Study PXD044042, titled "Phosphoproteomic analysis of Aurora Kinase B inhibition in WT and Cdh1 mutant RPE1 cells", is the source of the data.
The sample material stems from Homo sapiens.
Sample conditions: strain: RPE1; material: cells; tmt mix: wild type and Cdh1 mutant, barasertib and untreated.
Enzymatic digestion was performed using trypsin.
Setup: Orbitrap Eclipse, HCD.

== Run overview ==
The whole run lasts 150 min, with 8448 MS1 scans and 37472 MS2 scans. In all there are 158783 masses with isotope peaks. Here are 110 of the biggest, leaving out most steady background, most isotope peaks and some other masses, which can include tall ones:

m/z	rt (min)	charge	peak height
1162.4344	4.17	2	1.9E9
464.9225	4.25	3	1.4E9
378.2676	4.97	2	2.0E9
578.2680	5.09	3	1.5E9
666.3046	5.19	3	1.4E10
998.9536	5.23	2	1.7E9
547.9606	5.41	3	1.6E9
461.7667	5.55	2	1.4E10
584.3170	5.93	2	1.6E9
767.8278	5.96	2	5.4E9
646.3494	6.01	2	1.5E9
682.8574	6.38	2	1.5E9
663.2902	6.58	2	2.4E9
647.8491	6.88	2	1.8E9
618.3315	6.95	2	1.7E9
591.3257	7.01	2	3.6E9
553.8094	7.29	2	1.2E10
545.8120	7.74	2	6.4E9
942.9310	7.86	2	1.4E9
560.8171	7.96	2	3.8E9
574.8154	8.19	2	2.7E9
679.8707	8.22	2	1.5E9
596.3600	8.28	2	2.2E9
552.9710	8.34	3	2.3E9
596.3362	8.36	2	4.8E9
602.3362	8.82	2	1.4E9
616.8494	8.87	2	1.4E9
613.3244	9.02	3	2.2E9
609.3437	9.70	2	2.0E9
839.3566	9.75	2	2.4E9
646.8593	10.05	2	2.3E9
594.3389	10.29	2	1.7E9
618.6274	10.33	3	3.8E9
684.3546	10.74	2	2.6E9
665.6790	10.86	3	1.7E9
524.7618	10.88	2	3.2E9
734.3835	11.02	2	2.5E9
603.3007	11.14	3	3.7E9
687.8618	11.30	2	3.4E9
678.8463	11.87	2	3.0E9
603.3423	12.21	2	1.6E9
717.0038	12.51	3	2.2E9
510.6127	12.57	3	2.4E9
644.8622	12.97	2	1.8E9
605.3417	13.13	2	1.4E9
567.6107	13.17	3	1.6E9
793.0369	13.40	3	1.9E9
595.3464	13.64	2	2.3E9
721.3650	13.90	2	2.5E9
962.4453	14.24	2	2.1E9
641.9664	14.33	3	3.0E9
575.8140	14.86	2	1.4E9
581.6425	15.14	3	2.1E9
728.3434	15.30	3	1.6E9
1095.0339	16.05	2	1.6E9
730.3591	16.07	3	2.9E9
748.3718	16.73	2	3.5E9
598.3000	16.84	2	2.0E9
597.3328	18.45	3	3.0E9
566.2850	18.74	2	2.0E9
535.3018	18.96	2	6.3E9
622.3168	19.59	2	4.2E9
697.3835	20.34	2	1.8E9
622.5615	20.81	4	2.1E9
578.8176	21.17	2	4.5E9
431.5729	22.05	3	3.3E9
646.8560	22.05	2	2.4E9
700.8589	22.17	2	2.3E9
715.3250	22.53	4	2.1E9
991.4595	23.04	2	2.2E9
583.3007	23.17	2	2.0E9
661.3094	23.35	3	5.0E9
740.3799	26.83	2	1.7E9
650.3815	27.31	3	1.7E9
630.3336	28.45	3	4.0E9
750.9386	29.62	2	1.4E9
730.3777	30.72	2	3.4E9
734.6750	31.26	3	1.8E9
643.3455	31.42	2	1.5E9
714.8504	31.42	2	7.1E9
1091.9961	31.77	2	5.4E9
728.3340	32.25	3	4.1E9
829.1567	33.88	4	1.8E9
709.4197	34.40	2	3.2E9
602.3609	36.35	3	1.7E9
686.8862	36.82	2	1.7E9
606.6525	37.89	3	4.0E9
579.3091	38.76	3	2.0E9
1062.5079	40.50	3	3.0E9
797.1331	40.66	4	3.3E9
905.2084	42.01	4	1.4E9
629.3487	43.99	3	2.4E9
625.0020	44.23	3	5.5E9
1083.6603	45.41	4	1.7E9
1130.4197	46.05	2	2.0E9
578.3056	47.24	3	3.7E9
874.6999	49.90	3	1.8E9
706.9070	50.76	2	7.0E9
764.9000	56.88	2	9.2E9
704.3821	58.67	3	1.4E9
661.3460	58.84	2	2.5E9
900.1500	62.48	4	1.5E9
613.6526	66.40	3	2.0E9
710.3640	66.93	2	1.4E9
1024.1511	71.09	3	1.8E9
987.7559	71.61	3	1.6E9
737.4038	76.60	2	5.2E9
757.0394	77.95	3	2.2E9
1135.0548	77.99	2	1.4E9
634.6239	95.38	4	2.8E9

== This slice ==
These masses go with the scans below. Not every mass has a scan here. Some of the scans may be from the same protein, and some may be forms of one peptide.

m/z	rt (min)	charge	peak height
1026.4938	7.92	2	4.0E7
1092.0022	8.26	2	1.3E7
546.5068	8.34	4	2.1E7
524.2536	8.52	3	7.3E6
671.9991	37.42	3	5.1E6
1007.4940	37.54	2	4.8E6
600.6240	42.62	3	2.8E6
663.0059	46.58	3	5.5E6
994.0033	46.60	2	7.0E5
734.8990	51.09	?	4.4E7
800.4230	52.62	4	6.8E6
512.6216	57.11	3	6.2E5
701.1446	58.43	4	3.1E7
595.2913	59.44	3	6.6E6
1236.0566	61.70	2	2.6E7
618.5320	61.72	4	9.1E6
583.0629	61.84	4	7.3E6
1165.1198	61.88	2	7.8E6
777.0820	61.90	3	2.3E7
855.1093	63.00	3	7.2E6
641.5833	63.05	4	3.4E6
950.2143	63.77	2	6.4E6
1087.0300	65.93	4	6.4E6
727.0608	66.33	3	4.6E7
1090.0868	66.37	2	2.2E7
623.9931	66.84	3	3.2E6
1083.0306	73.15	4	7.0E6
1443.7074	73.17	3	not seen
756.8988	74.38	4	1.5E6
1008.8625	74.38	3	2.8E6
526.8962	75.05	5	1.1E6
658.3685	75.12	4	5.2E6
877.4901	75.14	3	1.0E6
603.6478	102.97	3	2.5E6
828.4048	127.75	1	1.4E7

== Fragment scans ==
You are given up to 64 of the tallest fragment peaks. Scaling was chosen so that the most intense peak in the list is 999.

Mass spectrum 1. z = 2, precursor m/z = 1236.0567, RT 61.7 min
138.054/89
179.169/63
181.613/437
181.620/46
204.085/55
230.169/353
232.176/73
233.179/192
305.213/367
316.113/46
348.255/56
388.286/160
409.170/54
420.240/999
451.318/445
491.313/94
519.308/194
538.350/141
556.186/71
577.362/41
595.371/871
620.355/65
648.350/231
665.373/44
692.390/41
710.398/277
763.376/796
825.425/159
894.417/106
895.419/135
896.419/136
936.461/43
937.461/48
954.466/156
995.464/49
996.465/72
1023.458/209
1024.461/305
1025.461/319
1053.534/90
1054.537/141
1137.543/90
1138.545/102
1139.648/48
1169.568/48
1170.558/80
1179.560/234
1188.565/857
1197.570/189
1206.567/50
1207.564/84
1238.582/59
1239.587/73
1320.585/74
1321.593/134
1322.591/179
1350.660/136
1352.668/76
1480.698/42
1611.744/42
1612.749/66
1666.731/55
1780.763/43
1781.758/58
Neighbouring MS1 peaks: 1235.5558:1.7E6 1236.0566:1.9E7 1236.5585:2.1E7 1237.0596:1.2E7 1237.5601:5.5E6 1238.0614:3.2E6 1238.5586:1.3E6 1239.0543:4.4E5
Matched peaks: 451.32 is y1 +K(+304.21) | 538.35 is y2 +S | 595.37 is y3 +G | 710.40 is y4 +D | 825.43 is y5 +D | 954.47 is y6 +E | 1053.53 is y7 +V | 420.24 is b1 +(+304.21)-D | 519.31 is b2 +V | 648.35 is b3 +E | 763.38 is b4 +D | 894.42 is b5 +M | 1023.46 is b6 +E | 577.36 is y3-H2O | 692.39 is y4-H2O | 936.46 is y6-H2O | 1350.66 is y10-H3PO4 | 1320.59 is b9-H3PO4 | 491.31 is a2 | 620.36 is a3 | 995.46 is a6 | 305.21 is cleaved tag | 937.46 is y6-H2O isotope
Candidate: (+304.21)-DVEDMELS(+79.97)DVEDDGSK(+304.21) - 0.99
From: Regulation of nuclear pre-mRNA domain-containing protein 2 (RPRD2, Q5VT52)

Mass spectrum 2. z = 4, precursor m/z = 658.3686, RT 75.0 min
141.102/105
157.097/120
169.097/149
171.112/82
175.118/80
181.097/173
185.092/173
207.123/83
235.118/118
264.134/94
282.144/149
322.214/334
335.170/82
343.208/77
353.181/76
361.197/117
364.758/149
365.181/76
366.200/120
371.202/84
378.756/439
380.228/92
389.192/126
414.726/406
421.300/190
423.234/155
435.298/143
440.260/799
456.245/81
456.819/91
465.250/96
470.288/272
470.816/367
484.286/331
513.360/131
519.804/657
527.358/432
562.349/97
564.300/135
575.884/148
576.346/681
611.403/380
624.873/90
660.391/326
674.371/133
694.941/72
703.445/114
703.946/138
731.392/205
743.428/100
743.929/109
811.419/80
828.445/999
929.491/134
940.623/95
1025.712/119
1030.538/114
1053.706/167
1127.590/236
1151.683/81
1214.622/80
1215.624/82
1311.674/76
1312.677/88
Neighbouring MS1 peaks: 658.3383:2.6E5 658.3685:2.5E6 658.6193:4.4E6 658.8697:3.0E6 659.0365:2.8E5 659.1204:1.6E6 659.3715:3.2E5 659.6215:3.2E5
Matched peaks: 175.12 is y1 +R | 343.21 is y3 +PA | 440.26 is y4 +P | 674.37 is y6 +PH | 731.39 is y7 +G | 366.20 is y7^2+ | 828.45 is y8 +P | 414.73 is y8^2+ | 929.49 is y9 +T | 465.25 is y9^2+ | 1030.54 is y10 +T | 1127.59 is y11 +P | 564.30 is y11^2+ | 1214.62 is y12 +S | 1311.67 is y13 +P | 371.20 is b3^2+ +(+304.21)-RLS(+79.97) | 484.29 is b5^2+ +LL | 519.80 is b6^2+ +A | 1151.68 is b7 +L | 576.35 is b7^2+ | 624.87 is b8^2+ +P | 660.39 is b9^2+ +A | 423.23 is y4-NH3 | 811.42 is y8-NH3 | 456.25 is y9-H2O^2+ | 322.21 is b3-H3PO4^2+ | 378.76 is b4-H3PO4^2+ | 435.30 is b5-H3PO4^2+ | 940.62 is b6-H3PO4 | 470.82 is b6-H3PO4^2+ | 1053.71 is b7-H3PO4 | 527.36 is b7-H3PO4^2+ | 575.88 is b8-H3PO4^2+ | 611.40 is b9-H3PO4^2+ | 703.45 is b11-H3PO4^2+ | 743.43 is b11-H2O^2+ | 141.10 is int PA-CO | 157.10 is int PS-CO | 169.10 is int PA | 185.09 is int PS | 207.12 is int PH-CO | 235.12 is int PH | 264.13 is int PSP-H2O | 282.14 is int PSP | 353.18 is int PAPS | 389.19 is int PGPH | 703.95 is b11-H3PO4^2+ isotope | 743.93 is b11-H2O^2+ isotope | 1215.62 is y12 isotope | 1312.68 is y13 isotope
Candidate: (+304.21)-RLS(+79.97)LLALPAPSPTTPGPHPPAR - 0.99
From: Membrane-associated phosphatidylinositol transfer protein 2 (PITPNM2, Q9BZ72)

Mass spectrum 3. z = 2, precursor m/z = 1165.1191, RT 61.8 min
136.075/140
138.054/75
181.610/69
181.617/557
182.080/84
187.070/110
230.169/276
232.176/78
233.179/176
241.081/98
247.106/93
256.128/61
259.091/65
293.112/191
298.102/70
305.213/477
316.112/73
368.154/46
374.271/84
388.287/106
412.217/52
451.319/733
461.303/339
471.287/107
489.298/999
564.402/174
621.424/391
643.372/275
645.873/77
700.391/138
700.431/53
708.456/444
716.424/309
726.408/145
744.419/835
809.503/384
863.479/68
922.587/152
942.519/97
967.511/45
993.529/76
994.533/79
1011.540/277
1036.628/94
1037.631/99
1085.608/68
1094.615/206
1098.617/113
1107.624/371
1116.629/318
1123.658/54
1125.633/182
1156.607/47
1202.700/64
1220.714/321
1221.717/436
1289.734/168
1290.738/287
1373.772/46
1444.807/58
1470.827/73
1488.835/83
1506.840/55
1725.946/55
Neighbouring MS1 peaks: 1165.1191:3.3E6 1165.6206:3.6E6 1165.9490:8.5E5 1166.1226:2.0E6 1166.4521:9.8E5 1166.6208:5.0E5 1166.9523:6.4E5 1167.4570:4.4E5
Matched peaks: 451.32 is y1 +K(+304.21) | 564.40 is y2 +L | 621.42 is y3 +G | 708.46 is y4 +S | 809.50 is y5 +T | 922.59 is y6 +L | 1036.63 is y7 +N | 1123.66 is y8 +S | 1220.71 is y9 +P | 489.30 is b2 +(+304.21)-PS | 643.37 is b4 +PG | 744.42 is b5 +T | 942.52 is b7 +PT | 1202.70 is y9-H2O | 1289.73 is y10-H3PO4 | 471.29 is b2-H2O | 726.41 is b5-H2O | 1011.54 is b8-H3PO4 | 374.27 is a1 | 461.30 is a2 | 716.42 is a5 | 1156.61 is parent-NH3^2+ | 256.13 is int PGT | 412.22 is int PSNL | 305.21 is cleaved tag | 1037.63 is y7 isotope | 1221.72 is y9 isotope
Candidate: (+304.21)-PSPGTPTS(+79.97)PSNLTSGLK(+304.21) - 0.99
From: Regulation of nuclear pre-mRNA domain-containing protein 2 (RPRD2, Q5VT52)

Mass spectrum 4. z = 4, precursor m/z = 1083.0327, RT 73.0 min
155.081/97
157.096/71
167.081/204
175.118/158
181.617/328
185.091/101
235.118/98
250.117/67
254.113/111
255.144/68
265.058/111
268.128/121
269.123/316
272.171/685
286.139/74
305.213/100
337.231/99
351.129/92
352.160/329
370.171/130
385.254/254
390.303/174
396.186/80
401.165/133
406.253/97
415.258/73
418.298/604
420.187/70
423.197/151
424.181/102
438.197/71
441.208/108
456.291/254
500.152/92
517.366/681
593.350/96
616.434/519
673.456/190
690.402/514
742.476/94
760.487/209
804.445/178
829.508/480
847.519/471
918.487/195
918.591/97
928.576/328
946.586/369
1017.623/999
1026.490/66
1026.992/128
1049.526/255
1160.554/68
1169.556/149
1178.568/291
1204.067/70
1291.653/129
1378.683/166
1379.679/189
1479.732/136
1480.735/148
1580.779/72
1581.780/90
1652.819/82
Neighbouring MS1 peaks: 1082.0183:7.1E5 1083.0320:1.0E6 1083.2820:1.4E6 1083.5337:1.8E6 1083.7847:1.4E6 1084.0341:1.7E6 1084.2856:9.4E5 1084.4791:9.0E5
Matched peaks: 175.12 is y1 +R | 272.17 is y2 +P | 385.25 is y3 +I | 456.29 is y4 +A | 593.35 is y5 +H | 690.40 is y6 +P | 804.45 is y7 +N | 918.49 is y8 +N | 1049.53 is y9 +M | 1178.57 is y10 +E | 1291.65 is y11 +L | 1378.68 is y12 +S | 1479.73 is y13 +T | 1580.78 is y14 +T | 1026.49 is y19^2+ | 418.30 is b1 +(+304.21)-I | 517.37 is b2 +V | 616.43 is b3 +V | 673.46 is b4 +G | 760.49 is b5 +S | 847.52 is b6 +S | 946.59 is b7 +V | 1017.62 is b8 +A | 255.14 is y2-NH3 | 1160.55 is y10-H2O | 1204.07 is y23-NH3^2+ | 742.48 is b5-H2O | 829.51 is b6-H2O | 928.58 is b7-H2O | 390.30 is a1 | 918.59 is a7 | 155.08 is int PG | 157.10 is int VG | 167.08 is int PS-H2O | 185.09 is int PS | 235.12 is int PH | 265.06 is int PS(+79.97) | 268.13 is int SPT-H2O | 269.12 is int PGN | 286.14 is int SPT | 370.17 is int PGNT | 401.17 is int PTSD | 441.21 is int PGNTA | 305.21 is cleaved tag | 1026.99 is y19^2+ isotope | 1379.68 is y12 isotope | 1480.74 is y13 isotope | 1581.78 is y14 isotope
Candidate: (+304.21)-IVVGSSVAPGNTAPS(+79.97)PSSPTSPTSDATTSLEMNNPHAIPR - 0.30; or (+304.21)-IVVGSSVAPGNTAPSPSS(+79.97)PTSPTSDATTSLEMNNPHAIPR - 0.25; or (+304.21)-IVVGSSVAPGNTAPSPSSPTS(+79.97)PTSDATTSLEMNNPHAIPR - 0.25; or (+304.21)-IVVGSSVAPGNTAPSPS(+79.97)SPTSPTSDATTSLEMNNPHAIPR - 0.05
Localization is not certain.
From: Protein numb homolog (NUMB, P49757)

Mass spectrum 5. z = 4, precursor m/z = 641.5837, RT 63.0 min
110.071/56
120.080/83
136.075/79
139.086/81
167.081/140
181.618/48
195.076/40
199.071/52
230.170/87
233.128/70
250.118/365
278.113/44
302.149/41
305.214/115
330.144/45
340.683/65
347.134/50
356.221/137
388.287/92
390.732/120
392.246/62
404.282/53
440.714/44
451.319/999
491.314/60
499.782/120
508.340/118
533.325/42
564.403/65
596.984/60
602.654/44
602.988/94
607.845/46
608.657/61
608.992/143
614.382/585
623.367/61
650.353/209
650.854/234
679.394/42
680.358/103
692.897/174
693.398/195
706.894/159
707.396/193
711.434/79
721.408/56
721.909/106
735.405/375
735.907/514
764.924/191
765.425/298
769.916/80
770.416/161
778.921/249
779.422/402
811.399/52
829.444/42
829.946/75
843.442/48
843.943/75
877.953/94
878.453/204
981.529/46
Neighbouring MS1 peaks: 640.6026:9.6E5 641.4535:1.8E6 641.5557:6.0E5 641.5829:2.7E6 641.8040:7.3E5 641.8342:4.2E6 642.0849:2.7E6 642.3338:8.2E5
Matched peaks: 451.32 is y1 +K(+304.21) | 614.38 is y2 +Y | 711.43 is y3 +P | 356.22 is y3^2+ | 392.25 is b1 +(+304.21)-S | 491.31 is b2 +V | 679.39 is b4 +ST | 499.78 is b6^2+ +YR | 650.35 is b9^2+ +PFG | 706.89 is b10^2+ +L | 735.41 is b11^2+ +G | 778.92 is b12^2+ +S | 843.44 is b13^2+ +E | 390.73 is y4-H3PO4^2+ | 981.53 is b6-NH3 | 769.92 is b12-H2O^2+ | 877.95 is b14-H3PO4^2+ | 302.15 is int PFG | 120.08 is immonium F | 136.08 is immonium Y | 305.21 is cleaved tag | 650.85 is b9^2+ isotope | 707.40 is b10^2+ isotope | 735.91 is b11^2+ isotope | 779.42 is b12^2+ isotope | 843.94 is b13^2+ isotope
Candidate: (+304.21)-SVSTYRPFGLGSES(+79.97)PYK(+304.21) - 0.99
From: Regulation of nuclear pre-mRNA domain-containing protein 2 (RPRD2, Q5VT52)

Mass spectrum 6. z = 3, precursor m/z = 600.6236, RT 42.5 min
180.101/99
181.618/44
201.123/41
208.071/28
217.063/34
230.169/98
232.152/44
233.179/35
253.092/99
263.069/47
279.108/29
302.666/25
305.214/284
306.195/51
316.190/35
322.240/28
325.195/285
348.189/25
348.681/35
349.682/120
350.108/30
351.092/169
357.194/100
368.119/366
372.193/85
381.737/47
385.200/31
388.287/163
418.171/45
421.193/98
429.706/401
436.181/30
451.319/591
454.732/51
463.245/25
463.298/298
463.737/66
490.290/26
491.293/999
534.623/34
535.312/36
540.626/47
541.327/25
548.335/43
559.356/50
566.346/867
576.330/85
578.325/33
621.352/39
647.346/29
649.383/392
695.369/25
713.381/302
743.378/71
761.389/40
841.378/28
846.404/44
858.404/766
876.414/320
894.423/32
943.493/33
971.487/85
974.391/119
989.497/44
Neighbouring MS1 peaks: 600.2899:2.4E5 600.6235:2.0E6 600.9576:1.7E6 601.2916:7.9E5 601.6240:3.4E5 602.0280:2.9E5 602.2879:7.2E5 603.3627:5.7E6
Matched peaks: 451.32 is y1 +K(+304.21) | 566.35 is y2 +D | 713.38 is y3 +M(+15.99) | 357.19 is y3^2+ | 491.29 is b1 +(+304.21)-W | 578.33 is b2 +S | 974.39 is b5 +S(+79.97)ND | 548.34 is y2-H2O | 649.38 is y3-CH4SO | 695.37 is y3-H2O | 325.20 is y3-CH4SO^2+ | 348.19 is y3-H2O^2+ | 348.68 is y3-NH3^2+ | 647.35 is b3-H3PO4 | 761.39 is b4-H3PO4 | 876.41 is b5-H3PO4 | 989.50 is b6-H3PO4 | 463.30 is a1 | 263.07 is int M(+15.99)D | 305.21 is cleaved tag
Candidate: (+304.21)-WSS(+79.97)NDLM(+15.99)DK(+304.21) - 0.95; or (+304.21)-WS(+79.97)SNDLM(+15.99)DK(+304.21) - 0.05
Localization is not certain.
From: Membrane-associated phosphatidylinositol transfer protein 2 (PITPNM2, Q9BZ72)

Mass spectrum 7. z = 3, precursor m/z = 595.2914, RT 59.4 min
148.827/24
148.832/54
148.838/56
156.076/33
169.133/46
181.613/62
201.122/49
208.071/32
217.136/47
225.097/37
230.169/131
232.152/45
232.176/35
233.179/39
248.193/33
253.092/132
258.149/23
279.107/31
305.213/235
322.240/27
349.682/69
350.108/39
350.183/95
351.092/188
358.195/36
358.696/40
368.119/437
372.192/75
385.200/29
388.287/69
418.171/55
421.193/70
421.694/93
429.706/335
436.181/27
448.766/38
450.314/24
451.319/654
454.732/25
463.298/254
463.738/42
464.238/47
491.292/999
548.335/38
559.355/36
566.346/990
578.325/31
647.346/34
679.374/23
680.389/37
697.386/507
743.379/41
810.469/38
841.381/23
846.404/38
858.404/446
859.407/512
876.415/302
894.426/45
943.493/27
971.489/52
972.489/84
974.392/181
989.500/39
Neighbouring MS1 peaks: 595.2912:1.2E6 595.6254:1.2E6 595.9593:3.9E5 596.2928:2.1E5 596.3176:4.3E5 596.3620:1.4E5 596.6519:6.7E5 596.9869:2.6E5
Compared with scan 6, this peptide measures about 16.00 Da lighter. Shared peaks include scan 6's b1, b2, b5, y1 and y2. Shifted by that mass: that scan's y3 to 697.39.
Matched peaks: 451.32 is y1 +K(+304.21) | 566.35 is y2 +D | 697.39 is y3 +M | 810.47 is y4 +L | 491.29 is b1 +(+304.21)-W | 578.33 is b2 +S | 974.39 is b5 +S(+79.97)ND | 548.34 is y2-H2O | 679.37 is y3-H2O | 647.35 is b3-H3PO4 | 876.42 is b5-H3PO4 | 989.50 is b6-H3PO4 | 463.30 is a1 | 305.21 is cleaved tag
Candidate: (+304.21)-WSS(+79.97)NDLMDK(+304.21) - 0.95
From: Membrane-associated phosphatidylinositol transfer protein 2 (PITPNM2, Q9BZ72)

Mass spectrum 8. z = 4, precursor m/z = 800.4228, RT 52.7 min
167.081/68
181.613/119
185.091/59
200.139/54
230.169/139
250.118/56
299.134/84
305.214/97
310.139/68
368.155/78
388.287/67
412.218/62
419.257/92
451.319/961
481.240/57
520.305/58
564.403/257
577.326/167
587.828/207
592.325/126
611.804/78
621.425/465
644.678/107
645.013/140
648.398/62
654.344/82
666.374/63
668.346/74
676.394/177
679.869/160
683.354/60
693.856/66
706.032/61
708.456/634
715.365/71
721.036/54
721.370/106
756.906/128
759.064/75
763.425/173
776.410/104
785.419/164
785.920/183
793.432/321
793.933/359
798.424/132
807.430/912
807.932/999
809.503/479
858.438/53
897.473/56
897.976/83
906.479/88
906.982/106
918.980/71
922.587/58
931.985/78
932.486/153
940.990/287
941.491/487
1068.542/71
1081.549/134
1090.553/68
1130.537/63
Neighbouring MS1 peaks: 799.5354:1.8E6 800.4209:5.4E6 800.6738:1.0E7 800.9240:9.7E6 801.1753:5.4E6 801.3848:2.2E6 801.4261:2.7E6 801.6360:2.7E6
Against scan 3, this peptide measures about 869.44 Da heavier. Shared peaks include scan 3's y1, y2, y3, y4, y5 and y6.
Matched peaks: 451.32 is y1 +K(+304.21) | 564.40 is y2 +L | 621.43 is y3 +G | 708.46 is y4 +S | 809.50 is y5 +T | 922.59 is y6 +L | 419.26 is b1 +(+304.21)-N | 520.31 is b2 +T | 577.33 is b3 +G | 676.39 is b4 +V | 763.43 is b5 +S | 587.83 is b9^2+ | 679.87 is b11^2+ +PS | 756.91 is b13^2+ +PG | 807.43 is b14^2+ +T | 906.48 is b16^2+ +PT | 798.42 is b14-H2O^2+ | 897.47 is b16-H2O^2+ | 897.98 is b16-NH3^2+ | 940.99 is b17-H3PO4^2+ | 1130.54 is b20-NH3^2+ | 648.40 is a4 | 167.08 is int SP-H2O | 185.09 is int SP | 299.13 is int PSN | 412.22 is int PSNL | 305.21 is cleaved tag | 807.93 is b14^2+ isotope | 906.98 is b16^2+ isotope | 941.49 is b17-H3PO4^2+ isotope
Candidate: (+304.21)-NTGVSPASRPSPGTPTS(+79.97)PSNLTSGLK(+304.21) - 0.65; or (+304.21)-NTGVSPASRPSPGT(+79.97)PTSPSNLTSGLK(+304.21) - 0.25; or (+304.21)-NTGVSPASRPSPGTPT(+79.97)SPSNLTSGLK(+304.21) - 0.10
Localization is not certain.
From: Regulation of nuclear pre-mRNA domain-containing protein 2 (RPRD2, Q5VT52)

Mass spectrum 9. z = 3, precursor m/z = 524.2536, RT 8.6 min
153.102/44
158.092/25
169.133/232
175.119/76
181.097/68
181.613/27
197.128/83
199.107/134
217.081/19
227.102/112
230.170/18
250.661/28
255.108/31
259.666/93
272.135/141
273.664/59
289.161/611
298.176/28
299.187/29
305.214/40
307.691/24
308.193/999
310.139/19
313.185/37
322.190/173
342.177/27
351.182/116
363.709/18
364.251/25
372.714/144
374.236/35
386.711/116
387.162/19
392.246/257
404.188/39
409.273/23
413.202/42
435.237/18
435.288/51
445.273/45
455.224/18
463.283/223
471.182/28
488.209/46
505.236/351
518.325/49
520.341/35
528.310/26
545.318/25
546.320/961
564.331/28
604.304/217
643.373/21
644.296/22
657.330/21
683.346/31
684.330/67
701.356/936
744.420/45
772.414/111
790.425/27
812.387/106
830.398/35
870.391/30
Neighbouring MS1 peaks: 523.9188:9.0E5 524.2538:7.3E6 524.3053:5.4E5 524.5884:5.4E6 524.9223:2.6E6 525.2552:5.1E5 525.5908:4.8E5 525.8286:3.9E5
Matched peaks: 175.12 is y1 +R | 289.16 is y2 +N | 404.19 is y3 +D | 505.24 is y4 +T | 604.30 is y5 +V | 701.36 is y6 +P | 351.18 is y6^2+ | 830.40 is y7 +E | 392.25 is b1 +(+304.21)-S | 463.28 is b2 +A | 644.30 is b3 +T(+79.97) | 870.39 is b5 +PE | 158.09 is y1-NH3 | 272.14 is y2-NH3 | 387.16 is y3-NH3 | 488.21 is y4-NH3 | 683.35 is y6-H2O | 684.33 is y6-NH3 | 342.18 is y6-H2O^2+ | 812.39 is y7-H2O | 455.22 is y8-H2O^2+ | 445.27 is b2-H2O | 546.32 is b3-H3PO4 | 643.37 is b4-H3PO4 | 772.41 is b5-H3PO4 | 364.25 is a1 | 435.29 is a2 | 169.13 is int PV-CO | 197.13 is int PV | 199.11 is int PE-CO | 217.08 is int TD | 227.10 is int PE | 298.18 is int PVT | 413.20 is int PVTD | 305.21 is cleaved tag
Candidate: (+304.21)-SAT(+79.97)PEPVTDNR - 0.99
From: Regulation of nuclear pre-mRNA domain-containing protein 2 (RPRD2, Q5VT52)

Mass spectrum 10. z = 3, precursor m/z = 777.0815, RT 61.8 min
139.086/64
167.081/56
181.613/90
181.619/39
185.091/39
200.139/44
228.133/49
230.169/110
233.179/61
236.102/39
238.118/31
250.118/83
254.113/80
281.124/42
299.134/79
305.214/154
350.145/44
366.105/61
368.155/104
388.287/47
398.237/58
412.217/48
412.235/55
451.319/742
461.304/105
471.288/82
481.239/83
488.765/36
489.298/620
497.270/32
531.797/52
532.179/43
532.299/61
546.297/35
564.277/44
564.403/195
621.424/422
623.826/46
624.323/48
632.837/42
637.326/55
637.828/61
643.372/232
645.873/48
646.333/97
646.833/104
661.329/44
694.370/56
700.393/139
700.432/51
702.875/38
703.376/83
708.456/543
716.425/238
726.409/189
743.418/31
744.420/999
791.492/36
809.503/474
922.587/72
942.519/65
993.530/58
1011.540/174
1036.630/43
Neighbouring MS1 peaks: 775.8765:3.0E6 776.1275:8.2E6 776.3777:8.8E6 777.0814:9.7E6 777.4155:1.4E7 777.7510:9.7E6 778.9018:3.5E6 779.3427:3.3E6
Same neutral mass as scan 3, in a different charge state and at about the same time. Shared peaks include that scan's b7, y1, y2, y3, y4, y5, y6 and y7.
Matched peaks: 451.32 is y1 +K(+304.21) | 564.40 is y2 +L | 621.42 is y3 +G | 708.46 is y4 +S | 809.50 is y5 +T | 922.59 is y6 +L | 1036.63 is y7 +N | 489.30 is b2 +(+304.21)-PS | 643.37 is b4 +PG | 744.42 is b5 +T | 942.52 is b7 +PT | 791.49 is y5-H2O | 471.29 is b2-H2O | 726.41 is b5-H2O | 1011.54 is b8-H3PO4 | 461.30 is a2 | 716.43 is a5 | 167.08 is int SP-H2O | 185.09 is int SP | 200.14 is int NL-CO | 228.13 is int NL | 281.12 is int PSN-H2O | 299.13 is int PSN | 366.11 is int PTS(+79.97) | 412.22 is int PSNL | 305.21 is cleaved tag
Candidate: (+304.21)-PSPGTPTS(+79.97)PSNLTSGLK(+304.21) - 0.90; or (+304.21)-PSPGTPTSPS(+79.97)NLTSGLK(+304.21) - 0.05
Localization is not certain.
From: Regulation of nuclear pre-mRNA domain-containing protein 2 (RPRD2, Q5VT52)

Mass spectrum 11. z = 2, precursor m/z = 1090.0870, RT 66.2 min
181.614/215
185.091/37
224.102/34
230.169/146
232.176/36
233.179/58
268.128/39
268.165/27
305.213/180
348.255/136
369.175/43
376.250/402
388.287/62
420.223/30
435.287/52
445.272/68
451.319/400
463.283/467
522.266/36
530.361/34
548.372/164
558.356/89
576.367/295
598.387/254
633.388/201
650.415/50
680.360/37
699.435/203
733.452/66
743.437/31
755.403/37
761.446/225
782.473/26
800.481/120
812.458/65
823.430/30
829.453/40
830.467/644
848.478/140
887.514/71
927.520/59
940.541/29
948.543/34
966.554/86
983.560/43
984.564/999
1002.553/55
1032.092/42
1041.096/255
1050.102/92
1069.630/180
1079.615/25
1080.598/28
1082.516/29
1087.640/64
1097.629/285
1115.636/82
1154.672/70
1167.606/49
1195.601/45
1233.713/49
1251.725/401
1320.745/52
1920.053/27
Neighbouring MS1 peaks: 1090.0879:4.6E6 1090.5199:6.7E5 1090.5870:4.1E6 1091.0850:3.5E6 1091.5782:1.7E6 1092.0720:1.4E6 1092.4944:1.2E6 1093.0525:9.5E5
Matched peaks: 451.32 is y1 +K(+304.21) | 598.39 is y2 +F | 699.44 is y3 +T | 800.48 is y4 +T | 887.51 is y5 +S | 984.56 is y6 +P | 1154.67 is y8 +GL | 1251.73 is y9 +P | 376.25 is b1 +(+304.21)-A | 463.28 is b2 +S | 576.37 is b3 +I | 633.39 is b4 +G | 761.45 is b5 +Q | 1082.52 is b8 +S(+79.97)PG | 1195.60 is b9 +L | 782.47 is y4-H2O | 966.55 is y6-H2O | 1233.71 is y9-H2O | 1320.75 is y10-H3PO4 | 445.27 is b2-H2O | 558.36 is b3-H2O | 743.44 is b5-H2O | 830.47 is b6-H3PO4 | 927.52 is b7-H3PO4 | 1097.63 is b9-H3PO4 | 348.26 is a1 | 435.29 is a2 | 548.37 is a3 | 733.45 is a5 | 1167.61 is a9 | 1041.10 is parent-H3PO4^2+ | 185.09 is int PS | 268.17 is int PGL | 305.21 is cleaved tag
Candidate: (+304.21)-ASIGQS(+79.97)PGLPSTTFK(+304.21) - 0.99
From: Regulation of nuclear pre-mRNA domain-containing protein 2 (RPRD2, Q5VT52)

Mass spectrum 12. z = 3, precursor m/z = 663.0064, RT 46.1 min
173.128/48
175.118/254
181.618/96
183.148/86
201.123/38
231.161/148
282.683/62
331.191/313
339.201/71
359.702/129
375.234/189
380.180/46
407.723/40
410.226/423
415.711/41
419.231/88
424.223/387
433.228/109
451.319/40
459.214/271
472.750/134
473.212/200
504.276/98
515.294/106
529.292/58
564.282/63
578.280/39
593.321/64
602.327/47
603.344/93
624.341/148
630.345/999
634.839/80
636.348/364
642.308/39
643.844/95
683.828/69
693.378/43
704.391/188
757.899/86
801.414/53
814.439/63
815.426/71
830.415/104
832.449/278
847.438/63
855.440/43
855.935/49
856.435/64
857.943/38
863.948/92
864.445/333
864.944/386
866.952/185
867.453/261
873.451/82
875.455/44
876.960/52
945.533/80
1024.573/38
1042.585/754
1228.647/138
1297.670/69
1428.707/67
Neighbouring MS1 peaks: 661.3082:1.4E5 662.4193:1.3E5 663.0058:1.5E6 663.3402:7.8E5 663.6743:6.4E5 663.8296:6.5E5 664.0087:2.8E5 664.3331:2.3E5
Matched peaks: 175.12 is y1 +R | 375.23 is y3 +SI | 504.28 is y4 +E | 603.34 is y5 +V | 704.39 is y6 +T | 832.45 is y7 +Q | 945.53 is y8 +I | 1042.59 is y9 +P | 1228.65 is y11 +GE | 231.16 is b1^2+ +(+304.21)-R | 380.18 is b3^2+ +MS(+79.97) | 473.21 is b5^2+ +GE | 578.28 is b7^2+ +PI | 642.31 is b8^2+ +Q | 814.44 is y7-H2O | 815.43 is y7-NH3 | 407.72 is y7-H2O^2+ | 1024.57 is y9-H2O | 1297.67 is y12-H3PO4 | 1428.71 is y13-H3PO4 | 331.19 is b3-H3PO4^2+ | 359.70 is b4-H3PO4^2+ | 847.44 is b5-H3PO4 | 424.22 is b5-H3PO4^2+ | 472.75 is b6-H3PO4^2+ | 529.29 is b7-H3PO4^2+ | 593.32 is b8-H3PO4^2+ | 643.84 is b9-H3PO4^2+ | 683.83 is b9-H2O^2+ | 693.38 is b10-H3PO4^2+ | 757.90 is b11-H3PO4^2+ | 801.41 is b12-H3PO4^2+ | 630.35 is parent-H3PO4^3+ | 173.13 is int TV-CO | 201.12 is int TV | 339.20 is int PIQ
Candidate: (+304.21)-RMS(+79.97)GEPIQTVESIR - 0.99
From: Regulation of nuclear pre-mRNA domain-containing protein 2 (RPRD2, Q5VT52)

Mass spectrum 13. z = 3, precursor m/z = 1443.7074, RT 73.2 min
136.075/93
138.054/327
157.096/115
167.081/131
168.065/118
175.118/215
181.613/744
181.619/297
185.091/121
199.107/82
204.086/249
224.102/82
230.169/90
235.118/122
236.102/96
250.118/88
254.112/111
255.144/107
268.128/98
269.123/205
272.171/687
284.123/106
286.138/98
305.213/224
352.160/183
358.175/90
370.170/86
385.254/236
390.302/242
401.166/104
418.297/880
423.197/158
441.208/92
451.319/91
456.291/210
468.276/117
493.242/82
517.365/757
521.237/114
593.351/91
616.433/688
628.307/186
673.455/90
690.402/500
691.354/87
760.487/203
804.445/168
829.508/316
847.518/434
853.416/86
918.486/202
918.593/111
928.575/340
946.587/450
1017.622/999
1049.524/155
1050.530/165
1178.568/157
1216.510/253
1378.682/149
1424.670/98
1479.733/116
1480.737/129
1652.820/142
Matched peaks: 175.12 is y1 +R | 272.17 is y2 +P | 385.25 is y3 +I | 456.29 is y4 +A | 593.35 is y5 +H | 690.40 is y6 +P | 804.45 is y7 +N | 918.49 is y8 +N | 1049.52 is y9 +M | 1178.57 is y10 +E | 1378.68 is y12 +SL | 1479.73 is y13 +T | 418.30 is b1 +(+304.21)-I | 517.37 is b2 +V | 616.43 is b3 +V | 673.46 is b4 +G | 760.49 is b5 +S | 847.52 is b6 +S | 946.59 is b7 +V | 1017.62 is b8 +A | 255.14 is y2-NH3 | 829.51 is b6-H2O | 928.58 is b7-H2O | 390.30 is a1 | 918.59 is a7 | 157.10 is int VG | 167.08 is int PS-H2O | 185.09 is int PS | 199.11 is int PT | 235.12 is int PH | 268.13 is int SPT-H2O | 269.12 is int PGN | 286.14 is int SPT | 370.17 is int PGNT | 401.17 is int PTSD | 441.21 is int PGNTA | 305.21 is cleaved tag | 1050.53 is y9 isotope | 1480.74 is y13 isotope
Candidate: (+304.21)-IVVGSSVAPGNTAPS(+79.97)PSSPTSPTSDATTSLEMNNPHAIPR - 0.25; or (+304.21)-IVVGSSVAPGNTAPSPSSPTS(+79.97)PTSDATTSLEMNNPHAIPR - 0.20; or (+304.21)-IVVGSSVAPGNTAPSPSS(+79.97)PTSPTSDATTSLEMNNPHAIPR - 0.20; or (+304.21)-IVVGSSVAPGNTAPSPSSPTSPTS(+79.97)DATTSLEMNNPHAIPR - 0.10
Localization is not certain.
From: Protein numb homolog (NUMB, P49757), if the peptide is right

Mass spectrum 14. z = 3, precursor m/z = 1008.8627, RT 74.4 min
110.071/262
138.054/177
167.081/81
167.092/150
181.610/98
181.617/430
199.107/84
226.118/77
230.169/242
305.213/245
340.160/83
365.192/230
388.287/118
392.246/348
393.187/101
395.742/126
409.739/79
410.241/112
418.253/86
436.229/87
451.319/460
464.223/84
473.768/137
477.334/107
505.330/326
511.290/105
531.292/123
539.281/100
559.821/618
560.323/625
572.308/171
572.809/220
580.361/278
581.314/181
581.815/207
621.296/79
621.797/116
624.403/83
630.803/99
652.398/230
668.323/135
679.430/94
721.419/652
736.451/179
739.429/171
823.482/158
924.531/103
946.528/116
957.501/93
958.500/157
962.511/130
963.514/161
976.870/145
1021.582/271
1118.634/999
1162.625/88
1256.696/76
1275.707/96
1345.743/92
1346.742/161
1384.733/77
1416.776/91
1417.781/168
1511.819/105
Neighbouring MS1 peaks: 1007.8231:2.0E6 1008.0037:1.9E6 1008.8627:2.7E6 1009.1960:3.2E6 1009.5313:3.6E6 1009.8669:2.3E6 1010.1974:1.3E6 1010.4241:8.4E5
Matched peaks: 451.32 is y1 +K(+304.21) | 580.36 is y2 +E | 679.43 is y3 +V | 736.45 is y4 +G | 823.48 is y5 +S | 924.53 is y6 +T | 1021.58 is y7 +P | 511.29 is y7^2+ | 1118.63 is y8 +P | 559.82 is y8^2+ | 392.25 is b1 +(+304.21)-S | 505.33 is b2 +L | 652.40 is b3 +F | 721.42 is b4-H3PO4 | 946.53 is b6-H3PO4 | 1345.74 is b10-H3PO4 | 1416.78 is b11-H3PO4 | 477.33 is a2 | 624.40 is a3 | 199.11 is int PT | 226.12 is int PQ | 340.16 is int PQN | 393.19 is int PTGH | 539.28 is int PPTSGV | 110.07 is immonium H | 305.21 is cleaved tag | 560.32 is y8^2+ isotope
Candidate: (+304.21)-SLFS(+79.97)PQNTLAAPTGHPPTSGVEK(+304.21) - 0.85; or (+304.21)-SLFSPQNT(+79.97)LAAPTGHPPTSGVEK(+304.21) - 0.15
Localization is not certain.
From: Regulation of nuclear pre-mRNA domain-containing protein 2 (RPRD2, Q5VT52)

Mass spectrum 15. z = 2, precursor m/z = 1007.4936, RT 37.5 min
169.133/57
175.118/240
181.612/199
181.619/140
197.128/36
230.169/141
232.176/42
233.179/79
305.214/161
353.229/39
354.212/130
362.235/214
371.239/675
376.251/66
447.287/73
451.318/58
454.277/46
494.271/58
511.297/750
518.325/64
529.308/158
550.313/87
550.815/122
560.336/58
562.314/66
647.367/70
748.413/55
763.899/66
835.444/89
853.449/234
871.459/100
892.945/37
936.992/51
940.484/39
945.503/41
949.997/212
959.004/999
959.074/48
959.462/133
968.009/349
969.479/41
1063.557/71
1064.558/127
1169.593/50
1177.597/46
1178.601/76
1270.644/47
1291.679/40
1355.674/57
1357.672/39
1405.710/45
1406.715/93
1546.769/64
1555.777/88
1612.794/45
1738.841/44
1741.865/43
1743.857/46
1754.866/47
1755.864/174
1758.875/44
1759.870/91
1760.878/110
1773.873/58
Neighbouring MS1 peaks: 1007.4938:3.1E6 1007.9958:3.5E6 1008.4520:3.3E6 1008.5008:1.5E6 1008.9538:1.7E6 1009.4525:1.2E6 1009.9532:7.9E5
Matched peaks: 175.12 is y1 +R | 371.24 is y3 +PV | 362.24 is b1 +(+304.21)-G | 560.34 is b3 +PT | 647.37 is b4 +S | 748.41 is b5 +T | 835.44 is b6 +S | 1063.56 is b8 +ID | 1177.60 is b9 +N | 1405.71 is b11 +ID | 353.23 is y3-H2O | 354.21 is y3-NH3 | 454.28 is y4-H3PO4 | 511.30 is y5-H3PO4 | 853.45 is y8-H3PO4 | 305.21 is cleaved tag
Candidate: (+304.21)-GPTSTSIDNIDGT(+79.97)PVR - 0.99
From: Regulation of nuclear pre-mRNA domain-containing protein 2 (RPRD2, Q5VT52)

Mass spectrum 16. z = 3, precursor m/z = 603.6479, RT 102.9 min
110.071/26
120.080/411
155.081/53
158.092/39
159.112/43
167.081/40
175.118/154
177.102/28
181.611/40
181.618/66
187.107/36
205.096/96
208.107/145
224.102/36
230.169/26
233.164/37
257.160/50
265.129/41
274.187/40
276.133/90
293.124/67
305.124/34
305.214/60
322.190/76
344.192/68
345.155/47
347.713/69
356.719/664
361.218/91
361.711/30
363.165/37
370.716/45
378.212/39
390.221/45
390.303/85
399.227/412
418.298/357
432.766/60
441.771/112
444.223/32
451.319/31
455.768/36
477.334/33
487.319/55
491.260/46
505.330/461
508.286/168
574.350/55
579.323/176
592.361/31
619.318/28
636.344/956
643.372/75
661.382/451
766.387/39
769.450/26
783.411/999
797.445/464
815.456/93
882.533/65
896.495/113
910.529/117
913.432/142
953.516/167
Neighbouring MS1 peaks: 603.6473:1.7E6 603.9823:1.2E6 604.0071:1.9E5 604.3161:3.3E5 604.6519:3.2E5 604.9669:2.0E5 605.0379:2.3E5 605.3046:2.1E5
Matched peaks: 175.12 is y1 +R | 274.19 is y2 +V | 361.22 is y3 +S | 508.29 is y4 +F | 579.32 is y5 +A | 636.34 is y6 +G | 783.41 is y7 +F | 896.50 is y8 +L | 953.52 is y9 +G | 418.30 is b1 +(+304.21)-L | 505.33 is b2 +S | 592.36 is b3 +S | 913.43 is b6 +S(+79.97)PG | 158.09 is y1-NH3 | 257.16 is y2-NH3 | 344.19 is y3-NH3 | 491.26 is y4-NH3 | 619.32 is y6-NH3 | 766.39 is y7-NH3 | 487.32 is b2-H2O | 574.35 is b3-H2O | 661.38 is b4-H3PO4 | 815.46 is b6-H3PO4 | 390.30 is a1 | 477.33 is a2 | 155.08 is int PG | 159.11 is int SV-CO | 177.10 is int FG-CO | 187.11 is int SV | 205.10 is int FG | 276.13 is int FGA | 363.17 is int GAFS | 120.08 is immonium F | 305.21 is cleaved tag
Candidate: (+304.21)-LSSS(+79.97)PGLFGAFSVR - 0.95
From: Regulation of nuclear pre-mRNA domain-containing protein 2 (RPRD2, Q5VT52)

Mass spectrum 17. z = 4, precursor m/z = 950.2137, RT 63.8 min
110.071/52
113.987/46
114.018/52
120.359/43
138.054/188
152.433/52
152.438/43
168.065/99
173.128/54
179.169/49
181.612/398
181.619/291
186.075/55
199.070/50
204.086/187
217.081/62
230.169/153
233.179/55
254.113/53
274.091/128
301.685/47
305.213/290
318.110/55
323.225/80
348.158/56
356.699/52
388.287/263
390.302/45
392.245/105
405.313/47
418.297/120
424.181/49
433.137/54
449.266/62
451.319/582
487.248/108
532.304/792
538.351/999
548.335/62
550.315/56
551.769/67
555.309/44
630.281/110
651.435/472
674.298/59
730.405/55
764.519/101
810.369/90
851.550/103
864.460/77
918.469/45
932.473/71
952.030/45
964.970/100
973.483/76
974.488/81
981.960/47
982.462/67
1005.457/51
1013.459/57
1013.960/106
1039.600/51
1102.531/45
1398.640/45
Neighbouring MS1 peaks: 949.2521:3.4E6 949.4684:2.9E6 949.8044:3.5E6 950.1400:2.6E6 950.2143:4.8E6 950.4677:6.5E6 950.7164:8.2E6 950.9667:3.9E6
Matched peaks: 451.32 is y1 +K(+304.21) | 538.35 is y2 +S | 651.44 is y3 +L | 764.52 is y4 +L | 851.55 is y5 +S | 550.32 is y7^2+ +TM(+15.99) | 392.25 is b1 +(+304.21)-S | 449.27 is b2 +G | 630.28 is b3 +T(+79.97) | 1013.46 is b12^2+ | 532.30 is b3-H3PO4 | 730.41 is b5-H3PO4 | 810.37 is b5-H2O | 973.48 is b7-H3PO4 | 1102.53 is b8-H3PO4 | 199.07 is int DT-H2O | 217.08 is int DT | 348.16 is int M(+15.99)SL | 548.34 is int DK(+304.21) | 305.21 is cleaved tag | 974.49 is b7-H3PO4 isotope | 1013.96 is b12^2+ isotope
Candidate: (+304.21)-SGT(+79.97)PTQDEMM(+15.99)DK(+304.21)PTSSSVDTM(+15.99)SLLSK(+304.21) - 0.50; or (+304.21)-SGT(+79.97)PTQDEM(+15.99)MDK(+304.21)PTSSSVDTM(+15.99)SLLSK(+304.21) - 0.45
Localization is not certain.
From: Regulation of nuclear pre-mRNA domain-containing protein 2 (RPRD2, Q5VT52)

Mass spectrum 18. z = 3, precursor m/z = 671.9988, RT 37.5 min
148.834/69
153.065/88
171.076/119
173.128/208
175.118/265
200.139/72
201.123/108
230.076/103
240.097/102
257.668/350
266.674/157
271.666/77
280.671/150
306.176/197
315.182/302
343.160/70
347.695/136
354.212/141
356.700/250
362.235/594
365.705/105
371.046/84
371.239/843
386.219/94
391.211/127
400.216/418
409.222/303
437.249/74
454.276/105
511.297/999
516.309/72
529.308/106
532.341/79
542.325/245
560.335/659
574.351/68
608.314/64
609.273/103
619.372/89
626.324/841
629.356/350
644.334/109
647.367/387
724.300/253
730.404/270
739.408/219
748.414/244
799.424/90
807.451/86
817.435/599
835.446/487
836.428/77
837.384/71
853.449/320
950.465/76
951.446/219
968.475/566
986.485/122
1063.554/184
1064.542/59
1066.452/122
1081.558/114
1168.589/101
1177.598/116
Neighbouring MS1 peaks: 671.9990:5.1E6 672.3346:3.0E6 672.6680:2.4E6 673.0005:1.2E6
The same neutral mass as scan 15, at another charge and at about the same time. The peaks in common include that scan's b3, b4, b5, b6, b8, b9, y1 and y3.
Matched peaks: 175.12 is y1 +R | 371.24 is y3 +PV | 609.27 is y5 +GT(+79.97) | 724.30 is y6 +D | 837.38 is y7 +I | 1066.45 is y9 +DN | 362.24 is b1 +(+304.21)-G | 560.34 is b3 +PT | 647.37 is b4 +S | 748.41 is b5 +T | 835.45 is b6 +S | 1063.55 is b8 +ID | 1177.60 is b9 +N | 354.21 is y3-NH3 | 454.28 is y4-H3PO4 | 511.30 is y5-H3PO4 | 626.32 is y6-H3PO4 | 739.41 is y7-H3PO4 | 853.45 is y8-H3PO4 | 968.48 is y9-H3PO4 | 1081.56 is y10-H3PO4 | 1168.59 is y11-H3PO4 | 542.33 is b3-H2O | 629.36 is b4-H2O | 730.40 is b5-H2O | 817.44 is b6-H2O | 532.34 is a3 | 619.37 is a4 | 807.45 is a6 | 173.13 is int SI-CO | 201.12 is int SI | 230.08 is int DN | 343.16 is int IDN
Candidate: (+304.21)-GPTSTSIDNIDGT(+79.97)PVR - 0.99
From: Regulation of nuclear pre-mRNA domain-containing protein 2 (RPRD2, Q5VT52)

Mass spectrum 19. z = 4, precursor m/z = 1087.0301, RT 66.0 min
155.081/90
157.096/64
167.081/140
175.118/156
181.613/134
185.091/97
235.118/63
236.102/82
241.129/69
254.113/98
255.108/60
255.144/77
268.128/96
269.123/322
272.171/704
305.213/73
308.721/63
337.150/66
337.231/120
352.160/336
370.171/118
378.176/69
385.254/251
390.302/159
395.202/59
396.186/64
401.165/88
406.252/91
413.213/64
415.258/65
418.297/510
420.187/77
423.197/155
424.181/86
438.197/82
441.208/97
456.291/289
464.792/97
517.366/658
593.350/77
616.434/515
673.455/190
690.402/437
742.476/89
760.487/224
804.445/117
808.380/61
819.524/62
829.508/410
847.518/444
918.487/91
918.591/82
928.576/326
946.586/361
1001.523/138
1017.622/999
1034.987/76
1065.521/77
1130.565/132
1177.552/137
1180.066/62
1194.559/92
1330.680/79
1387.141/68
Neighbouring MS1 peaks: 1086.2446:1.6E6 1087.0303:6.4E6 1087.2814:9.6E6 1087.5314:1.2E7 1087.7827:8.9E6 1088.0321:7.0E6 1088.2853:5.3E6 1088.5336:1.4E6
Matched peaks: 175.12 is y1 +R | 272.17 is y2 +P | 385.25 is y3 +I | 456.29 is y4 +A | 593.35 is y5 +H | 690.40 is y6 +P | 804.45 is y7 +N | 918.49 is y8 +N | 1065.52 is y9 +M(+15.99) | 1194.56 is y10 +E | 418.30 is b1 +(+304.21)-I | 517.37 is b2 +V | 616.43 is b3 +V | 673.46 is b4 +G | 760.49 is b5 +S | 847.52 is b6 +S | 946.59 is b7 +V | 1017.62 is b8 +A | 255.14 is y2-NH3 | 1001.52 is y9-CH4SO | 1130.57 is y10-CH4SO | 1330.68 is y12-CH4SO | 742.48 is b5-H2O | 829.51 is b6-H2O | 928.58 is b7-H2O | 390.30 is a1 | 819.52 is a6 | 918.59 is a7 | 155.08 is int PG | 157.10 is int VG | 167.08 is int PS-H2O | 185.09 is int PS | 235.12 is int PH | 269.12 is int PGN | 370.17 is int PGNT | 401.17 is int PTSD | 441.21 is int PGNTA | 305.21 is cleaved tag
Candidate: (+304.21)-IVVGSSVAPGNTAPS(+79.97)PSSPTSPTSDATTSLEM(+15.99)NNPHAIPR - 0.20; or (+304.21)-IVVGSSVAPGNTAPSPSS(+79.97)PTSPTSDATTSLEM(+15.99)NNPHAIPR - 0.20; or (+304.21)-IVVGSSVAPGNTAPSPSSPTS(+79.97)PTSDATTSLEM(+15.99)NNPHAIPR - 0.15; or (+304.21)-IVVGSSVAPGNTAPSPSSPTSPTS(+79.97)DATTSLEM(+15.99)NNPHAIPR - 0.05
Localization is not certain.
From: Protein numb homolog (NUMB, P49757), if the peptide is right

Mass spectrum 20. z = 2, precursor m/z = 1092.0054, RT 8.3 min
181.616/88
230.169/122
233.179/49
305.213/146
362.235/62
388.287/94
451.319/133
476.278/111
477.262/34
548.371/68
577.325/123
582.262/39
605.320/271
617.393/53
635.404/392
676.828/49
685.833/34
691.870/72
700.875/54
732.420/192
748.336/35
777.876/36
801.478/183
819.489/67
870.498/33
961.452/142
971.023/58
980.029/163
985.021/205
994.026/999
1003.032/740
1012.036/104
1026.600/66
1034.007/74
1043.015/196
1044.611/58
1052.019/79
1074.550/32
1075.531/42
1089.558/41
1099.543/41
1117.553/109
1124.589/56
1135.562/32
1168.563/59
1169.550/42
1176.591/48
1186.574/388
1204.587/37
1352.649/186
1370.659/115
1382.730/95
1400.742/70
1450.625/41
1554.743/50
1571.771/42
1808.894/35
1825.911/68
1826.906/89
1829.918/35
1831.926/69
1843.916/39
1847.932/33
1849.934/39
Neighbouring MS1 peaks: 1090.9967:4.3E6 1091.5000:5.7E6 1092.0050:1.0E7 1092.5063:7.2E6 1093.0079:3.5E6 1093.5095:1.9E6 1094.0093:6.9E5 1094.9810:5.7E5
Matched peaks: 451.32 is y1 +K(+304.21) | 635.40 is y3 +PS | 362.24 is b1 +(+304.21)-G | 476.28 is b2 +N | 605.32 is b3 +E | 961.45 is b7 | 1117.55 is b8 +R | 617.39 is y3-H2O | 801.48 is y5-H3PO4 | 1099.54 is b8-H2O | 1186.57 is b9-H3PO4 | 1450.63 is b11-H3PO4 | 577.33 is a3 | 1089.56 is a8 | 1043.02 is parent-H3PO4^2+ | 305.21 is cleaved tag
Candidate: (+304.21)-GNEPGSDRS(+79.97)PS(+79.97)PSK(+304.21) - 0.95
From: Regulation of nuclear pre-mRNA domain-containing protein 2 (RPRD2, Q5VT52)

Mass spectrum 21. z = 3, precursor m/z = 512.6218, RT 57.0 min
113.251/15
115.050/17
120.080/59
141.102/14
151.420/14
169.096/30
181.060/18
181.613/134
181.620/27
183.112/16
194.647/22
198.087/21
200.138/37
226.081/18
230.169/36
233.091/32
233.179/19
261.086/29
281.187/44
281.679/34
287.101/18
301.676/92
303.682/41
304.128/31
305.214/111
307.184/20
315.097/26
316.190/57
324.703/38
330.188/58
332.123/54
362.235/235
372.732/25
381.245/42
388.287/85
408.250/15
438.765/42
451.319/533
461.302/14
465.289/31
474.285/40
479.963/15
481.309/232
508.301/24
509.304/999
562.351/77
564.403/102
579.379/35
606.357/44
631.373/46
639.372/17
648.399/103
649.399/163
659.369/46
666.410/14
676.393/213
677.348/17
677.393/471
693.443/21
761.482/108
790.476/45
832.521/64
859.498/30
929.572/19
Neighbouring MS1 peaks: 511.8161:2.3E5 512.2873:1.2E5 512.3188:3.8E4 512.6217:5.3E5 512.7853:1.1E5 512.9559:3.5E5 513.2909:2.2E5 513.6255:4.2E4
Matched peaks: 451.32 is y1 +K(+304.21) | 579.38 is y2 +Q | 362.24 is b1 +(+304.21)-G | 509.30 is b2 +F | 606.36 is b3 +P | 677.39 is b4 +A | 790.48 is b5 +L | 562.35 is y2-NH3 | 281.68 is y2-NH3^2+ | 648.40 is y3-H3PO4 | 324.70 is y3-H3PO4^2+ | 761.48 is y4-H3PO4 | 381.25 is y4-H3PO4^2+ | 832.52 is y5-H3PO4 | 929.57 is y6-H3PO4 | 465.29 is y6-H3PO4^2+ | 859.50 is b6-H3PO4 | 481.31 is a2 | 649.40 is a4 | 479.96 is parent-H3PO4^3+ | 141.10 is int PA-CO | 169.10 is int PA | 120.08 is immonium F | 305.21 is cleaved tag
Candidate: (+304.21)-GFPALS(+79.97)QK(+304.21) - 0.99
From: Protein numb homolog (NUMB, P49757) (or a close relative)

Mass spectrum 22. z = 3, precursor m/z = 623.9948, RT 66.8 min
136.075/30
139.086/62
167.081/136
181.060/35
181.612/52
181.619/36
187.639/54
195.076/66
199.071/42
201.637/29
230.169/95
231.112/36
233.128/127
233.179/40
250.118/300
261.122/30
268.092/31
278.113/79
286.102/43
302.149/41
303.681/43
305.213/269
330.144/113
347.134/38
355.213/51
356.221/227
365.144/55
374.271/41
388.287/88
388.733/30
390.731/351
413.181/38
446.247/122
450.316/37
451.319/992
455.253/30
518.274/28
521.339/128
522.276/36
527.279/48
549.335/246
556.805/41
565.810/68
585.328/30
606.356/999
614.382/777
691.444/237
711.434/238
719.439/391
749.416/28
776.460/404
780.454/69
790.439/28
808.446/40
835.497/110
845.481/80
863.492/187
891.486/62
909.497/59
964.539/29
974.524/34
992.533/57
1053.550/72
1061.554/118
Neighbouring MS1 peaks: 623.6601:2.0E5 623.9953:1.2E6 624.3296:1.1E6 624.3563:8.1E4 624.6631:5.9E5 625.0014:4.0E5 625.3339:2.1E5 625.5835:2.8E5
Relative to scan 5, the neutral mass is about 693.34 Da lighter. The peaks in common include that scan's y1, y2, y3 and y3^2+.
Matched peaks: 451.32 is y1 +K(+304.21) | 614.38 is y2 +Y | 711.43 is y3 +P | 356.22 is y3^2+ | 549.34 is b2 +(+304.21)-PF | 606.36 is b3 +G | 719.44 is b4 +L | 776.46 is b5 +G | 863.49 is b6 +S | 992.53 is b7 +E | 780.45 is y4-H3PO4 | 390.73 is y4-H3PO4^2+ | 909.50 is y5-H3PO4 | 455.25 is y5-H3PO4^2+ | 1053.55 is y7-H3PO4 | 527.28 is y7-H3PO4^2+ | 845.48 is b6-H2O | 974.52 is b7-H2O | 1061.55 is b8-H3PO4 | 374.27 is a1 | 521.34 is a2 | 691.44 is a4 | 835.50 is a6 | 964.54 is a7 | 233.13 is int PY-CO | 261.12 is int PY | 136.08 is immonium Y | 305.21 is cleaved tag
Candidate: (+304.21)-PFGLGSES(+79.97)PYK(+304.21) - 0.99
From: Regulation of nuclear pre-mRNA domain-containing protein 2 (RPRD2, Q5VT52)

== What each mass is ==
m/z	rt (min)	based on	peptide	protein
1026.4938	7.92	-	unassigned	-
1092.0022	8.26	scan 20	(+304.21)-GNEPGSDRS(+79.97)PS(+79.97)PSK(+304.21)	RPRD2
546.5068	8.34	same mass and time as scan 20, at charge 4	(+304.21)-GNEPGSDRS(+79.97)PS(+79.97)PSK(+304.21)	RPRD2
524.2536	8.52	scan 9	(+304.21)-SAT(+79.97)PEPVTDNR	RPRD2
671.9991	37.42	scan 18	(+304.21)-GPTSTSIDNIDGT(+79.97)PVR	RPRD2
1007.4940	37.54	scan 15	(+304.21)-GPTSTSIDNIDGT(+79.97)PVR	RPRD2
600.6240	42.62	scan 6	(+304.21)-WSS(+79.97)NDLM(+15.99)DK(+304.21) (site uncertain)	PITPNM2
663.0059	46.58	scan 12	(+304.21)-RMS(+79.97)GEPIQTVESIR	RPRD2
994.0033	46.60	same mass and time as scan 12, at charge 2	(+304.21)-RMS(+79.97)GEPIQTVESIR	RPRD2
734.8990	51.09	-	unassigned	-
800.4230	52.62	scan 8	(+304.21)-NTGVSPASRPSPGTPTS(+79.97)PSNLTSGLK(+304.21) (site uncertain)	RPRD2
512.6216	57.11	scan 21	(+304.21)-GFPALS(+79.97)QK(+304.21)	NUMB (or a close relative)
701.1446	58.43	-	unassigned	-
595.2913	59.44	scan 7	(+304.21)-WSS(+79.97)NDLMDK(+304.21)	PITPNM2
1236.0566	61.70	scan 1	(+304.21)-DVEDMELS(+79.97)DVEDDGSK(+304.21)	RPRD2
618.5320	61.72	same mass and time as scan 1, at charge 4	(+304.21)-DVEDMELS(+79.97)DVEDDGSK(+304.21)	RPRD2
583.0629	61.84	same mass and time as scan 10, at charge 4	(+304.21)-PSPGTPTS(+79.97)PSNLTSGLK(+304.21) (site uncertain)	RPRD2
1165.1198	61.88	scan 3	(+304.21)-PSPGTPTS(+79.97)PSNLTSGLK(+304.21)	RPRD2
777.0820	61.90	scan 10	(+304.21)-PSPGTPTS(+79.97)PSNLTSGLK(+304.21) (site uncertain)	RPRD2
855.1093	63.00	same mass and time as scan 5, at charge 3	(+304.21)-SVSTYRPFGLGSES(+79.97)PYK(+304.21)	RPRD2
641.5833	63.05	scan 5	(+304.21)-SVSTYRPFGLGSES(+79.97)PYK(+304.21)	RPRD2
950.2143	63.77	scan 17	(+304.21)-SGT(+79.97)PTQDEMM(+15.99)DK(+304.21)PTSSSVDTM(+15.99)SLLSK(+304.21) (site uncertain)	RPRD2
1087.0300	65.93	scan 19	(+304.21)-IVVGSSVAPGNTAPS(+79.97)PSSPTSPTSDATTSLEM(+15.99)NNPHAIPR (only a guess)	NUMB, if the peptide is right
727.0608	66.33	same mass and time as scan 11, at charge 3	(+304.21)-ASIGQS(+79.97)PGLPSTTFK(+304.21)	RPRD2
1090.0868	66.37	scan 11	(+304.21)-ASIGQS(+79.97)PGLPSTTFK(+304.21)	RPRD2
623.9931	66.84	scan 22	(+304.21)-PFGLGSES(+79.97)PYK(+304.21)	RPRD2
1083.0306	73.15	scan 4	(+304.21)-IVVGSSVAPGNTAPS(+79.97)PSSPTSPTSDATTSLEMNNPHAIPR (site uncertain)	NUMB
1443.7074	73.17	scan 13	(+304.21)-IVVGSSVAPGNTAPS(+79.97)PSSPTSPTSDATTSLEMNNPHAIPR (only a guess)	NUMB, if the peptide is right
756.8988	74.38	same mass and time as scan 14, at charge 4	(+304.21)-SLFS(+79.97)PQNTLAAPTGHPPTSGVEK(+304.21) (site uncertain)	RPRD2
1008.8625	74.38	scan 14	(+304.21)-SLFS(+79.97)PQNTLAAPTGHPPTSGVEK(+304.21) (site uncertain)	RPRD2
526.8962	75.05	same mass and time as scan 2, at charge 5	(+304.21)-RLS(+79.97)LLALPAPSPTTPGPHPPAR	PITPNM2
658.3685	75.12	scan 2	(+304.21)-RLS(+79.97)LLALPAPSPTTPGPHPPAR	PITPNM2
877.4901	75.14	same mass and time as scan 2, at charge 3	(+304.21)-RLS(+79.97)LLALPAPSPTTPGPHPPAR	PITPNM2
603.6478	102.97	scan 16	(+304.21)-LSSS(+79.97)PGLFGAFSVR	RPRD2
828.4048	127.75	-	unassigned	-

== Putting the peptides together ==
- Scans 1, 3, 5, 8, 9, 10, 11, 12, 14, 15, 16, 17, 18, 20 and 22: 13 peptides of Regulation of nuclear pre-mRNA domain-containing protein 2 (RPRD2, Q5VT52). These scans cover residues 356-382, 469-494, 609-623, 711-726, 730-755, 785-801, 906-933, 973-995 and 1097-1110 of its 1461 residues.
- Scans 2, 6 and 7: 2 peptides of Membrane-associated phosphatidylinositol transfer protein 2 (PITPNM2, Q9BZ72). These scans cover residues 366-374 and 870-891 of its 1349 residues.
- Scans 4 and 21: 2 peptides of Protein numb homolog (NUMB, P49757). These scans cover residues 224-263 and 279-286 of its 651 residues. 1 of the peptides could also come from a close relative. Scans 13 and 19 may belong here too.